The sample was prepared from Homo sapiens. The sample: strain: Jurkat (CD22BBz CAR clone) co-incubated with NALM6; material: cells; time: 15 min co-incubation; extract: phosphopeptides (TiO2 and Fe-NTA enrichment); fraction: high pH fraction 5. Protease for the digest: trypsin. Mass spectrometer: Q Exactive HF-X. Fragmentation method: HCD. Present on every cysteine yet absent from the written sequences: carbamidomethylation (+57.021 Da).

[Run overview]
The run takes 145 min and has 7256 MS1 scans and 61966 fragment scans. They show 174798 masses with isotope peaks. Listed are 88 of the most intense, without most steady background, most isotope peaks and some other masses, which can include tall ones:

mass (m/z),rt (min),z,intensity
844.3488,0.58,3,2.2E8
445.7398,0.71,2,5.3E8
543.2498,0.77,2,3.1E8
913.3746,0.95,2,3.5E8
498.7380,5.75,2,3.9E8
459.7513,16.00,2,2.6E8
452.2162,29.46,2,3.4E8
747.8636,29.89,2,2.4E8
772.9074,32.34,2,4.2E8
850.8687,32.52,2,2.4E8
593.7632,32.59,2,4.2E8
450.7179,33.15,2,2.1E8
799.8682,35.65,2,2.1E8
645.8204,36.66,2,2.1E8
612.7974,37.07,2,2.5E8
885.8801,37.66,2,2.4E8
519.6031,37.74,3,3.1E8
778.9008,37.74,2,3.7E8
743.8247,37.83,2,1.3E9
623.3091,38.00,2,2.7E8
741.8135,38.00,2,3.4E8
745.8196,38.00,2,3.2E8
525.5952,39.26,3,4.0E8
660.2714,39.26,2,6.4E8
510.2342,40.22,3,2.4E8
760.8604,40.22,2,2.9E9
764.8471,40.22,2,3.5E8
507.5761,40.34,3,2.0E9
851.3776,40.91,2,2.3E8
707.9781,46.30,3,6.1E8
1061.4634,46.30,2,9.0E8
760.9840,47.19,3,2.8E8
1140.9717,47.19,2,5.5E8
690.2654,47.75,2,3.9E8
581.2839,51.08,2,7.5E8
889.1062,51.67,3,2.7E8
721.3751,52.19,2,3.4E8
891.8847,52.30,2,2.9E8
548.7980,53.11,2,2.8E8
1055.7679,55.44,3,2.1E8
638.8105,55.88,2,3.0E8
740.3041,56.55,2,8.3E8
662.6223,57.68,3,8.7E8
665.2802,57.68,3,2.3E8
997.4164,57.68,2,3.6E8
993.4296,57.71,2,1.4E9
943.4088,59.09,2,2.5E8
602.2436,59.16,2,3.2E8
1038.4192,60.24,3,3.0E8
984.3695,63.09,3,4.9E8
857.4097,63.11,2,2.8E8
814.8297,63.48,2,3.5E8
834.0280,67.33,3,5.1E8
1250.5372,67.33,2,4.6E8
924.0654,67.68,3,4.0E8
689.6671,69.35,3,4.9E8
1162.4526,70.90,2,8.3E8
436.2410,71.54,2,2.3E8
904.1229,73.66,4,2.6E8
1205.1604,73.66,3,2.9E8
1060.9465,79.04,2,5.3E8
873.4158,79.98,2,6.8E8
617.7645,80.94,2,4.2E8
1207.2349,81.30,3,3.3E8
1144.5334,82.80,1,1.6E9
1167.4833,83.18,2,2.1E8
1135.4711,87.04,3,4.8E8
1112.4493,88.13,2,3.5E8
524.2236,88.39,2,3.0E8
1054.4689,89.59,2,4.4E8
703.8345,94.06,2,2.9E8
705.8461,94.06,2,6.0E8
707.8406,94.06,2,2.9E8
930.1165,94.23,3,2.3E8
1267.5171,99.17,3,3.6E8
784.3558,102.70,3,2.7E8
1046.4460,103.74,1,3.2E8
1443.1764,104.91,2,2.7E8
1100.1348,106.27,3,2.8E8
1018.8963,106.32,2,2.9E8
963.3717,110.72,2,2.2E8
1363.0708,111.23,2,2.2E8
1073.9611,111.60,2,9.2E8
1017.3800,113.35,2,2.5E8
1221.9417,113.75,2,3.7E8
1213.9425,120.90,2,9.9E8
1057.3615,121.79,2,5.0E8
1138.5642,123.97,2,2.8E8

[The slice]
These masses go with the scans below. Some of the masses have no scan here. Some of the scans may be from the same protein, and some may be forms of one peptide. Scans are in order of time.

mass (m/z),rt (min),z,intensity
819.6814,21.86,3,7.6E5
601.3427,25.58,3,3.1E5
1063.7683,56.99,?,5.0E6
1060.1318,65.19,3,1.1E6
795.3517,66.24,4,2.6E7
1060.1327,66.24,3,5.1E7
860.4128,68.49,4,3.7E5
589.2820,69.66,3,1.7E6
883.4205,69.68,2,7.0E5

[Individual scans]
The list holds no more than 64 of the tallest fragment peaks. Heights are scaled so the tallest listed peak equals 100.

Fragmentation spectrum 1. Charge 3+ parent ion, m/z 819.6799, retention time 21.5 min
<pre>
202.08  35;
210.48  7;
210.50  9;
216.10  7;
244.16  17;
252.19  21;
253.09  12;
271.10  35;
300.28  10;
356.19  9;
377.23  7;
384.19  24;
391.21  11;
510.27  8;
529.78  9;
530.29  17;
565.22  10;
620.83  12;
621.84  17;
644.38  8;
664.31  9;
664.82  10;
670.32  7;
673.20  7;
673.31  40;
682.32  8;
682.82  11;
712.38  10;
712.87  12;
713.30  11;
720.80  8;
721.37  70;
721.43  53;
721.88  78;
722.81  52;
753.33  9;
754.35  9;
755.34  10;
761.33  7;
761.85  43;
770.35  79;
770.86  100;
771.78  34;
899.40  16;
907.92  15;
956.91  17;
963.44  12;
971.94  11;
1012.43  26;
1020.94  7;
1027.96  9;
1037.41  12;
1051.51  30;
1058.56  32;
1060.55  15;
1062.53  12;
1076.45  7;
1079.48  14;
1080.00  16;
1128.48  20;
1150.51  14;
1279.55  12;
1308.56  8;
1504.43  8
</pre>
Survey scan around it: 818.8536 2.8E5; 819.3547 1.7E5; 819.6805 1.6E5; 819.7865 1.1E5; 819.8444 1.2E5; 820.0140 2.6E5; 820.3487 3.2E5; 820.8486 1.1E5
Peak assignments: {"202.08": "b2+", "252.19": "y2+", "271.10": "b3-H2O+", "510.27": "y4+", "754.35": "y6+", "755.34": "y12++", "899.40": "y15++", "907.92": "y16-H3PO4++", "956.91": "y16++", "971.94": "y17-H3PO4++", "1012.43": "y17-NH3++", "1020.94": "y17++", "1051.51": "y9+", "1076.45": "y18-NH3++", "1079.48": "y19-H3PO4++", "1128.48": "y19++", "1308.56": "b12-H3PO4+"}
Leading candidate: NSSQQDNSSR[+6.0201]ES[+79.9663]PSLEDEETK[+4.0251] - 75%; alternatively NSSQQDNSS[+79.9663]R[+6.0201]ESPSLEDEETK[+4.0251] - 5%; alternatively NSSQQDNS[+79.9663]SR[+6.0201]ESPSLEDEETK[+4.0251] - 5%
Protein: Remodeling and spacing factor 1 (RSF1, Q96T23)

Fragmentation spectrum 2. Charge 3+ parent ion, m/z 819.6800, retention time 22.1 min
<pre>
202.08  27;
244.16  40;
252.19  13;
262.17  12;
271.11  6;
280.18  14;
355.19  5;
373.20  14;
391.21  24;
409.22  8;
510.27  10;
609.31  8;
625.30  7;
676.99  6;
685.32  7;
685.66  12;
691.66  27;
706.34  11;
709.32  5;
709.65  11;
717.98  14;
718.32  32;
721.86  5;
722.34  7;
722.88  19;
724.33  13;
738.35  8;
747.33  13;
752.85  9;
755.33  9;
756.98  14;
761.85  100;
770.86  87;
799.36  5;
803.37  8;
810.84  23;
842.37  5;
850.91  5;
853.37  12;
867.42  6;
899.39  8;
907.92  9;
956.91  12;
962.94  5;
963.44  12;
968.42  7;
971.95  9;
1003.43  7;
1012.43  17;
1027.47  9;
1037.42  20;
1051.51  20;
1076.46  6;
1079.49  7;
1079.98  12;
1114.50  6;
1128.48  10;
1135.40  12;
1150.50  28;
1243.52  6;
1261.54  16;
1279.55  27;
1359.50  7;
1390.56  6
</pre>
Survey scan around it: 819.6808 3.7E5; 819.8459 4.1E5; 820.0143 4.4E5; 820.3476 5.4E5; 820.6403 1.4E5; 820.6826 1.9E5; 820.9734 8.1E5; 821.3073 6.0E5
Peak assignments: {"202.08": "b2+", "252.19": "y2+", "271.11": "b3-H2O+", "510.27": "y4+", "625.30": "y5+", "706.34": "y12-H3PO4++", "755.33": "y12++", "803.37": "b15-H3PO4++", "842.37": "y14++", "867.42": "y7+", "899.39": "y15++", "907.92": "y16-H3PO4++", "971.95": "y17-H3PO4++", "1012.43": "y17-NH3++", "1051.51": "y9+", "1076.46": "y18-NH3++", "1079.49": "y19-H3PO4++", "1128.48": "y19++"}
Leading candidate: NSSQQDNSSR[+6.0201]ES[+79.9663]PSLEDEETK[+4.0251] - 90%; alternatively NSSQQDNSS[+79.9663]R[+6.0201]ESPSLEDEETK[+4.0251] - 5%
Protein: Remodeling and spacing factor 1 (RSF1, Q96T23)

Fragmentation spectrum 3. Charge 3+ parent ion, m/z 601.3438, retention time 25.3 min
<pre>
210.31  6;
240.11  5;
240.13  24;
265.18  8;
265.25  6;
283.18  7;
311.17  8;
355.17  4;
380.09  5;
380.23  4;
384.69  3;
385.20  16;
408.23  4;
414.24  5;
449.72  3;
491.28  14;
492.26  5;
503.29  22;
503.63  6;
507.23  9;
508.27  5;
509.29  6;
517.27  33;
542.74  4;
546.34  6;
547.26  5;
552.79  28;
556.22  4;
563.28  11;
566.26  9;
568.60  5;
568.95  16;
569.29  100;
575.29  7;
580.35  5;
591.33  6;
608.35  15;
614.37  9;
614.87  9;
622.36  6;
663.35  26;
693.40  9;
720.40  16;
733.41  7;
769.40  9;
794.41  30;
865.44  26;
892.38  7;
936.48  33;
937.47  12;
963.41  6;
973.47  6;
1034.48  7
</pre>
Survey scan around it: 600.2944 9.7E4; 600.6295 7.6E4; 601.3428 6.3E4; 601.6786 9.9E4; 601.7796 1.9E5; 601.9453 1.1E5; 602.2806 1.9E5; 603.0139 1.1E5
Peak assignments: {"265.18": "y2+", "265.25": "b2+", "408.23": "y7-NH3++", "491.28": "y4+", "546.34": "b5-H3PO4+", "614.37": "y11-H3PO4++", "614.87": "y11-H3PO4++ isotope", "663.35": "y11++", "720.40": "y13-H3PO4++", "733.41": "y6+", "769.40": "y13++"}
Leading candidate: K[+4.0251]K[+4.0251]PDS[+79.9663]PPK[+4.0251]VLEPENK[+4.0251] - 75%; alternatively none of these - 25%
Protein: Remodeling and spacing factor 1 (RSF1, Q96T23), if the peptide is right

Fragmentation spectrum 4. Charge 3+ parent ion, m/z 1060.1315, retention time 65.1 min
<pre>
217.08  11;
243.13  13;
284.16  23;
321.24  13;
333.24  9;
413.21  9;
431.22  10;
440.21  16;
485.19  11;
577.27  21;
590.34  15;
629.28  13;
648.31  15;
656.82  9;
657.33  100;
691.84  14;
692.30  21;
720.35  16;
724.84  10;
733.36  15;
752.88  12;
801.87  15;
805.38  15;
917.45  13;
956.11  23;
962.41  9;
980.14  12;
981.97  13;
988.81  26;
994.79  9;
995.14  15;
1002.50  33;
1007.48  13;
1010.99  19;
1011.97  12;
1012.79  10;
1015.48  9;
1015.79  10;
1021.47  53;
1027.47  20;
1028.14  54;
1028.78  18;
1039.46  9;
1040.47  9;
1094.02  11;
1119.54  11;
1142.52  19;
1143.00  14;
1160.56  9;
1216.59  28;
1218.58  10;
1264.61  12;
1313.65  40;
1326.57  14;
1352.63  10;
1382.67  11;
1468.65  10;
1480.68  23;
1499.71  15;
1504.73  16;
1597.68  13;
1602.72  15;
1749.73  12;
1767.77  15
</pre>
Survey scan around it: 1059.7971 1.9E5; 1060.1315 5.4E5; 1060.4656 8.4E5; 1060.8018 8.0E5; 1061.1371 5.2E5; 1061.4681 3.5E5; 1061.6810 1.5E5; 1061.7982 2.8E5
Peak assignments: {"217.08": "internal ES", "243.13": "internal LE", "284.16": "b3-H2O+", "413.21": "b4-H2O+", "431.22": "b4+", "440.21": "y3+", "577.27": "y4+", "629.28": "b6-H2O+", "657.33": "y11++", "691.84": "y12-H3PO4++", "692.30": "y5+", "805.38": "y6+", "1002.50": "b10-H3PO4+", "1015.48": "y8-NH3+", "1027.47": "p-H3PO4+++", "1119.54": "y9+", "1216.59": "y10+", "1313.65": "y11+", "1326.57": "b12+", "1382.67": "y12-H3PO4+", "1468.65": "b14+", "1499.71": "b15-H3PO4+", "1597.68": "b15+", "1767.77": "b17-H3PO4+"}
Leading candidate: STLESEK[+4.0251]PGS[+79.9663]PEAAETS[+79.9663]PPSNIIDHCEK[+4.0251] - 55%; alternatively STLES[+79.9663]EK[+4.0251]PGSPEAAETS[+79.9663]PPSNIIDHCEK[+4.0251] - 25%; alternatively S[+79.9663]TLESEK[+4.0251]PGSPEAAETS[+79.9663]PPSNIIDHCEK[+4.0251] - 5%; alternatively none of these - 15%
Protein: Remodeling and spacing factor 1 (RSF1, Q96T23)

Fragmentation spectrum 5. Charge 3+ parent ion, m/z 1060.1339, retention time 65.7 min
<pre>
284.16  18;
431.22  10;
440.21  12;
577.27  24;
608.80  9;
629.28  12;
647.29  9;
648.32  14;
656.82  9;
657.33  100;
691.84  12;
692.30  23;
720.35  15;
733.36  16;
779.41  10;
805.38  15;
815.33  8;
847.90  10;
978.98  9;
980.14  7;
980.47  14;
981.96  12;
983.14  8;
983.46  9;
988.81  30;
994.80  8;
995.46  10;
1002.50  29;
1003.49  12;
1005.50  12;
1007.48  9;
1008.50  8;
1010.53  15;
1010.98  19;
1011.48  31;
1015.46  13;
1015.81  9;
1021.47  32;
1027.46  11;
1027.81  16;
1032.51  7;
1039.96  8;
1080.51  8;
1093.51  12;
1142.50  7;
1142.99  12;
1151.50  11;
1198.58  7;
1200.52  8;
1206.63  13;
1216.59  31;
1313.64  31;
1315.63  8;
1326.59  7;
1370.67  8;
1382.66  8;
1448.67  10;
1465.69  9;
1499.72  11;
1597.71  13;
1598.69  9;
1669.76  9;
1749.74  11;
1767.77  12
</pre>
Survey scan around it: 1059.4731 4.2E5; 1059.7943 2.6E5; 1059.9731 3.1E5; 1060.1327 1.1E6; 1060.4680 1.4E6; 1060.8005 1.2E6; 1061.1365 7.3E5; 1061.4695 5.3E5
Peak assignments: {"284.16": "b3-H2O+", "431.22": "b4+", "440.21": "y3+", "577.27": "y4+", "608.80": "y10++", "629.28": "b6-H2O+", "647.29": "b6+", "648.32": "y11-H2O++", "657.33": "y11++", "691.84": "y12-H3PO4++", "692.30": "y5+", "779.41": "b7+", "805.38": "y6+", "1002.50": "b10-H3PO4+", "1027.46": "p-H3PO4+++", "1032.51": "y8+", "1039.96": "y18++", "1151.50": "y21-H3PO4++", "1198.58": "y10-H2O+", "1216.59": "y10+", "1313.64": "y11+", "1326.59": "b12+", "1370.67": "b14-H3PO4+", "1382.66": "y12-H3PO4+", "1499.72": "b15-H3PO4+", "1597.71": "b15+", "1767.77": "b17-H3PO4+"}
Leading candidate: STLESEK[+4.0251]PGS[+79.9663]PEAAETS[+79.9663]PPSNIIDHCEK[+4.0251] - 99%
Protein: Remodeling and spacing factor 1 (RSF1, Q96T23)

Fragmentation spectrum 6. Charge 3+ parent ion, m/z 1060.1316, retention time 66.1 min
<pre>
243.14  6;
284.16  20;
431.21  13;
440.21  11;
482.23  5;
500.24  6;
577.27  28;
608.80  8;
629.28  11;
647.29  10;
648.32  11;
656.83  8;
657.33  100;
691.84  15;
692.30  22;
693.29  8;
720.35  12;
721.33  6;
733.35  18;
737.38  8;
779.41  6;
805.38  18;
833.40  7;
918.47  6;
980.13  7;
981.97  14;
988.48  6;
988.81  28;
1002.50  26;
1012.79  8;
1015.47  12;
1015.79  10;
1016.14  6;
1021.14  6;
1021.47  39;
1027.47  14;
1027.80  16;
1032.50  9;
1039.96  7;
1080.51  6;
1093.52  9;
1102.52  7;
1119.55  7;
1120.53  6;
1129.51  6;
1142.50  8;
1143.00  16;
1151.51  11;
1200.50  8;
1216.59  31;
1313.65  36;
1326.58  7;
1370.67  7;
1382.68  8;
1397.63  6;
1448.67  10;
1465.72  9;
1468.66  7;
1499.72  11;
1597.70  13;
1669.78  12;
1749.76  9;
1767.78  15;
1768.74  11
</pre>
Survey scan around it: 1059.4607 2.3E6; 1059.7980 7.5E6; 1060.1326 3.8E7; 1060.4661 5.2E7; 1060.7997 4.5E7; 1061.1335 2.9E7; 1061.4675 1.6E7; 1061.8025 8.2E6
The same precursor as scan 5 and at about the same time. The peaks in common include scan 5's y5+, y6+, y8+, y10+, y10++, y11+, y11++ and y18++.
Peak assignments: {"243.14": "internal LE", "284.16": "b3-H2O+", "431.21": "b4+", "440.21": "y3+", "500.24": "b5-H2O+", "577.27": "y4+", "608.80": "y10++", "629.28": "b6-H2O+", "647.29": "b6+", "648.32": "y11-H2O++", "657.33": "y11++", "691.84": "y12-H3PO4++", "692.30": "y5+", "779.41": "b7+", "805.38": "y6+", "918.47": "y7+", "1002.50": "b10-H3PO4+", "1015.47": "y8-NH3+", "1027.47": "p-H3PO4+++", "1032.50": "y8+", "1039.96": "y18++", "1102.52": "y9-NH3+", "1119.55": "y9+", "1151.51": "y21-H3PO4++", "1200.50": "y21++", "1216.59": "y10+", "1313.65": "y11+", "1326.58": "b12+", "1370.67": "b14-H3PO4+", "1382.68": "y12-H3PO4+", "1397.63": "b13+", "1468.66": "b14+", "1499.72": "b15-H3PO4+", "1597.70": "b15+", "1767.78": "b17-H3PO4+"}
Leading candidate: STLESEK[+4.0251]PGS[+79.9663]PEAAETS[+79.9663]PPSNIIDHCEK[+4.0251] - 99%
Protein: Remodeling and spacing factor 1 (RSF1, Q96T23)

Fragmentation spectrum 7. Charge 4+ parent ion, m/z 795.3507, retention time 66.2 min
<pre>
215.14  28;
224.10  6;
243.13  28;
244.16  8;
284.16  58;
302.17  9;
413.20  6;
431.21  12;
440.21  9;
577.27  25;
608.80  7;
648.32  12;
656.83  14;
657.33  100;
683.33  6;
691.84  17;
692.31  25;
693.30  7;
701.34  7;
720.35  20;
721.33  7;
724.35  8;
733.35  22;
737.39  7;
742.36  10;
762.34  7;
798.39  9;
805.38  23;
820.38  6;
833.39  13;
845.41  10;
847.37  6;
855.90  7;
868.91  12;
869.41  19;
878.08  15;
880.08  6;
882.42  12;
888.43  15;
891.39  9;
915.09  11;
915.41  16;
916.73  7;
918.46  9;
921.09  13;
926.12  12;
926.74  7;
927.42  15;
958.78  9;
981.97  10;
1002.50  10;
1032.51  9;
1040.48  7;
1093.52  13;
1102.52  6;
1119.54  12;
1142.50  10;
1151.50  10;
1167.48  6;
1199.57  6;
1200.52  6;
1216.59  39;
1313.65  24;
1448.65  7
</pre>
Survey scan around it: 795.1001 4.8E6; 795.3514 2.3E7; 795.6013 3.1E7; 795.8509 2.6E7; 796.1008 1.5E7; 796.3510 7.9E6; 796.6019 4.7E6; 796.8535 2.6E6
The same neutral mass as scan 6, in a different charge state and at about the same time. Recurring here: that scan's y6+, y7+, y8+, y9+, y10+, y10++, y11+ and y11++.
Peak assignments: {"215.14": "internal TL", "243.13": "internal LE", "284.16": "b3-H2O+", "302.17": "b3+", "413.20": "b4-H2O+", "431.21": "b4+", "440.21": "y3+", "577.27": "y4+", "608.80": "y10++", "648.32": "y11-H2O++", "657.33": "y11++", "691.84": "y12-H3PO4++", "742.36": "y13-H3PO4++", "805.38": "y6+", "847.37": "y14-NH3++", "891.39": "y15++", "916.73": "y24+++", "918.46": "y7+", "1002.50": "b10-H3PO4+", "1032.51": "y8+", "1102.52": "y9-NH3+", "1119.54": "y9+", "1151.50": "y21-H3PO4++", "1199.57": "y10-NH3+", "1216.59": "y10+", "1313.65": "y11+"}
Leading candidate: STLESEK[+4.0251]PGS[+79.9663]PEAAETS[+79.9663]PPSNIIDHCEK[+4.0251] - 95%
Protein: Remodeling and spacing factor 1 (RSF1, Q96T23)

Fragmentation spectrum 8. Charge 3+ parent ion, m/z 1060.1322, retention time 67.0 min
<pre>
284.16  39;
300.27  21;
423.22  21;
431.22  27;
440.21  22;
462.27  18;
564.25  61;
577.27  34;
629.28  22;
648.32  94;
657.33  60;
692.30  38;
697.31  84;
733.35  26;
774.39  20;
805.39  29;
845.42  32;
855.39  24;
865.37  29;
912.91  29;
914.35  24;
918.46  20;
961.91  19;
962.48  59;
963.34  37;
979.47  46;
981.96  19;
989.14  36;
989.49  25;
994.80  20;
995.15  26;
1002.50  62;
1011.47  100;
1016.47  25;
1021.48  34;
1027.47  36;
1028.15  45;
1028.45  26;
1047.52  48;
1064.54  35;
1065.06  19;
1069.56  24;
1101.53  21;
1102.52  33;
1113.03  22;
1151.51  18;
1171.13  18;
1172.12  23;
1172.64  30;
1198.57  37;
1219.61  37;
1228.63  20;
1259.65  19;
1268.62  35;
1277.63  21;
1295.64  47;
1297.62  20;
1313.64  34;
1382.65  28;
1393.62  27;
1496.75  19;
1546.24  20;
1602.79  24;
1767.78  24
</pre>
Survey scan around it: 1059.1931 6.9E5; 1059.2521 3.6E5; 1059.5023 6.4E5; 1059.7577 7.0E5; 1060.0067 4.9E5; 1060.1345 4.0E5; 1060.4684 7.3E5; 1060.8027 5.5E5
Peak assignments: {"284.16": "b3-H2O+", "431.22": "b4+", "440.21": "y3+", "577.27": "y4+", "629.28": "b6-H2O+", "648.32": "y11-H3PO4++", "692.30": "y5+", "697.31": "y11++", "805.39": "y6+", "918.46": "y7+", "1101.53": "y9-H3PO4+", "1151.51": "y21-H3PO4++", "1295.64": "y11-H3PO4+", "1393.62": "y11+", "1767.78": "b17-H2O+"}
Leading candidate: STLESEK[+4.0251]PGSPEAAETS[+79.9663]PPS[+79.9663]NIIDHCEK[+4.0251] - 40%; alternatively STLESEK[+4.0251]PGS[+79.9663]PEAAETSPPS[+79.9663]NIIDHCEK[+4.0251] - 40%; alternatively none of these - 20%
Protein: Remodeling and spacing factor 1 (RSF1, Q96T23)

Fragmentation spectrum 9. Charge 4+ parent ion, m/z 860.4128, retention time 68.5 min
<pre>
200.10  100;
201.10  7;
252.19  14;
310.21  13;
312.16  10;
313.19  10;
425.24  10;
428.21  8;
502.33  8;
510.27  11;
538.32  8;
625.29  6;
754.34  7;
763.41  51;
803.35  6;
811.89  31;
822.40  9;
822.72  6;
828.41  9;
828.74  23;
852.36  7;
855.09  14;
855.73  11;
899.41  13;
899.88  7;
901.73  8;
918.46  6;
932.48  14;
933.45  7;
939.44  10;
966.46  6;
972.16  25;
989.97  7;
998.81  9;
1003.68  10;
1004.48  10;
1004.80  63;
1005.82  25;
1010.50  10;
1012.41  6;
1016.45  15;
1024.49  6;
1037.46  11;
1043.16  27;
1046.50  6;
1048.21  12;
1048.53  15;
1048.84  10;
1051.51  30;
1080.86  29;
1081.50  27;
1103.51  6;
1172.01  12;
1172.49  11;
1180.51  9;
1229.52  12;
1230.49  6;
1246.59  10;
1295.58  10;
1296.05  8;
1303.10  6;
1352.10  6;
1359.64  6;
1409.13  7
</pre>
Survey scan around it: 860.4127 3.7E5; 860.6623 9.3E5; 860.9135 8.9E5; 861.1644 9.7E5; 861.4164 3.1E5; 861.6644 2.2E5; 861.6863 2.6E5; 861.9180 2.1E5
Compared with scan 2, the neutral mass is about 981.60 Da heavier. The peaks in common include scan 2's y2+, y4+, y5+, y9+ and y15++.
Peak assignments: {"200.10": "b2+", "201.10": "b2+ isotope", "252.19": "y2+", "310.21": "internal PVL", "312.16": "internal DPV", "313.19": "b3+", "425.24": "internal IDPV", "428.21": "b4+", "510.27": "y4+", "625.29": "y5+", "754.34": "y6+", "899.41": "y15++", "1004.48": "y26+++", "1012.41": "y17-NH3++", "1051.51": "y9+", "1172.01": "y20++"}
Leading candidate: AQIDPVLLK[+4.0251]NSSQQDNSSR[+6.0201]ES[+79.9663]PSLEDEETK[+4.0251] - 60%; alternatively AQIDPVLLK[+4.0251]NSSQQDNSS[+79.9663]R[+6.0201]ESPSLEDEETK[+4.0251] - 10%; alternatively AQIDPVLLK[+4.0251]NSSQQDNS[+79.9663]SR[+6.0201]ESPSLEDEETK[+4.0251] - 10%; alternatively none of these - 20%
Protein: Remodeling and spacing factor 1 (RSF1, Q96T23), if the peptide is right

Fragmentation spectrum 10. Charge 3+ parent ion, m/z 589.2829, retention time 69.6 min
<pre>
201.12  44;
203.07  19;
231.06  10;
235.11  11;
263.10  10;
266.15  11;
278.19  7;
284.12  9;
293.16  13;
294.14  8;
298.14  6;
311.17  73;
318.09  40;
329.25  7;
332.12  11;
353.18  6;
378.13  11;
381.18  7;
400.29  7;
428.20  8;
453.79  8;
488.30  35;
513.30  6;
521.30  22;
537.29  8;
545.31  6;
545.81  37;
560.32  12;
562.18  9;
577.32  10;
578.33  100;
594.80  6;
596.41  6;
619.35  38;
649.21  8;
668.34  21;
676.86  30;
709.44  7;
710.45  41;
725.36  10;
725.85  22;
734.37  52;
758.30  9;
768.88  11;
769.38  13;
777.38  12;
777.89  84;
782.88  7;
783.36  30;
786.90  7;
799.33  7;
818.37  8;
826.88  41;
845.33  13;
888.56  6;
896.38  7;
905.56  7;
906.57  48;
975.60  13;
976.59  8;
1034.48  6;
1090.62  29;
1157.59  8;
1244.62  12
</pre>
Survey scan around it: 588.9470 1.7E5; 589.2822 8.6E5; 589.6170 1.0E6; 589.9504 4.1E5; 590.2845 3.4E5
Peak assignments: {"201.12": "b2+", "203.07": "internal SD", "231.06": "internal DD", "235.11": "internal DF-CO", "263.10": "internal DF", "293.16": "y2-H2O+", "294.14": "y2-NH3+", "298.14": "b3-H2O+", "311.17": "y2+", "318.09": "internal SDD", "329.25": "internal PVK[+4.0251]", "378.13": "internal DDF", "400.29": "internal K[+4.0251]GPL", "428.20": "internal GPLC", "453.79": "y8++", "488.30": "y9-H3PO4++", "521.30": "y4+", "537.29": "y9++", "545.81": "y10-H3PO4++", "578.33": "y5+", "594.80": "y10++", "596.41": "internal PVK[+4.0251]GPL", "619.35": "y11-H3PO4++", "668.34": "y11++", "676.86": "y12-H3PO4++", "710.45": "y6+", "725.85": "y12++", "734.37": "y13-H3PO4++", "777.89": "y14-H3PO4++", "783.36": "y13++", "818.37": "y14-NH3++", "826.88": "y14++", "906.57": "y8+", "1090.62": "y10-H3PO4+", "1244.62": "b12-H3PO4+"}
Leading candidate: LSDDFDS[+79.9663]PVK[+4.0251]GPLCK[+4.0251] - 99%
Protein: Remodeling and spacing factor 1 (RSF1, Q96T23)

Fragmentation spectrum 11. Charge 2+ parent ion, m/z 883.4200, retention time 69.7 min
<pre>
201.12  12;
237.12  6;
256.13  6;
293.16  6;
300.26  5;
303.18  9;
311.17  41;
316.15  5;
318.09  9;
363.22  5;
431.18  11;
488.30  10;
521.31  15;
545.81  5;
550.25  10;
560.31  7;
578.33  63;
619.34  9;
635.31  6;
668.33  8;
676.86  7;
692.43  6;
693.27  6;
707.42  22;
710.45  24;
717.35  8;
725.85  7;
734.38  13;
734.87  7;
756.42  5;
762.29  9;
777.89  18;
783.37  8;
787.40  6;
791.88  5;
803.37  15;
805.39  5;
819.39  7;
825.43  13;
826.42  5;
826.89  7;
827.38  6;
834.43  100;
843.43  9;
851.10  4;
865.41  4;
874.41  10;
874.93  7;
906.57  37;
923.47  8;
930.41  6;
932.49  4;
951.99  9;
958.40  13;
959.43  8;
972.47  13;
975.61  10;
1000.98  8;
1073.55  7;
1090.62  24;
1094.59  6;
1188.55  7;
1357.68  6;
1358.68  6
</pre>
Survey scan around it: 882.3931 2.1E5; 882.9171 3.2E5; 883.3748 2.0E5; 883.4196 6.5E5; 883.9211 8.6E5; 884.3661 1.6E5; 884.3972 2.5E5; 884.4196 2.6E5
The same neutral mass as scan 10, in a different charge state and at about the same time. Shared peaks include scan 10's y4+, y5+, y6+, y8+, y11++, y12++, y13++ and y14++.
Peak assignments: {"201.12": "b2+", "293.16": "y2-H2O+", "311.17": "y2+", "316.15": "b3+", "318.09": "internal SDD", "431.18": "b4+", "488.30": "y9-H3PO4++", "521.31": "y4+", "545.81": "y10-H3PO4++", "578.33": "y5+", "619.34": "y11-H3PO4++", "668.33": "y11++", "676.86": "y12-H3PO4++", "693.27": "b6+", "710.45": "y6+", "725.85": "y12++", "734.38": "y13-H3PO4++", "762.29": "b7-H3PO4+", "777.89": "y14-H3PO4++", "783.37": "y13++", "826.89": "y14++", "834.43": "p-H3PO4++", "874.41": "p-H2O++", "906.57": "y8+", "1090.62": "y10-H3PO4+"}
Leading candidate: LSDDFDS[+79.9663]PVK[+4.0251]GPLCK[+4.0251] - 99%
Protein: Remodeling and spacing factor 1 (RSF1, Q96T23)

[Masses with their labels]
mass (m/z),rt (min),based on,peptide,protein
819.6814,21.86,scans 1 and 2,NSSQQDNSSR[+6.0201]ES[+79.9663]PSLEDEETK[+4.0251] (site uncertain),RSF1
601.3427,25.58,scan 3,K[+4.0251]K[+4.0251]PDS[+79.9663]PPK[+4.0251]VLEPENK[+4.0251] (uncertain),"RSF1, if the peptide is right"
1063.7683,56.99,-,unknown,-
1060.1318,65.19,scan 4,STLESEK[+4.0251]PGS[+79.9663]PEAAETS[+79.9663]PPSNIIDHCEK[+4.0251] (site uncertain),RSF1
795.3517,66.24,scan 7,STLESEK[+4.0251]PGS[+79.9663]PEAAETS[+79.9663]PPSNIIDHCEK[+4.0251],RSF1
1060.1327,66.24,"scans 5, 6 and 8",STLESEK[+4.0251]PGS[+79.9663]PEAAETS[+79.9663]PPSNIIDHCEK[+4.0251],RSF1
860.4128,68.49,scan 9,AQIDPVLLK[+4.0251]NSSQQDNSSR[+6.0201]ES[+79.9663]PSLEDEETK[+4.0251] (uncertain),"RSF1, if the peptide is right"
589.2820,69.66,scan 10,LSDDFDS[+79.9663]PVK[+4.0251]GPLCK[+4.0251],RSF1
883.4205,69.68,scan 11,LSDDFDS[+79.9663]PVK[+4.0251]GPLCK[+4.0251],RSF1

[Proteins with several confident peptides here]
- Scans 1, 2, 4, 5, 6, 7, 8, 10 and 11: 3 peptides of Remodeling and spacing factor 1 (RSF1, Q96T23). These scans cover residues 216-236, 391-405 and 613-640 of its 1441 residues. Scans 3 and 9 may belong here too.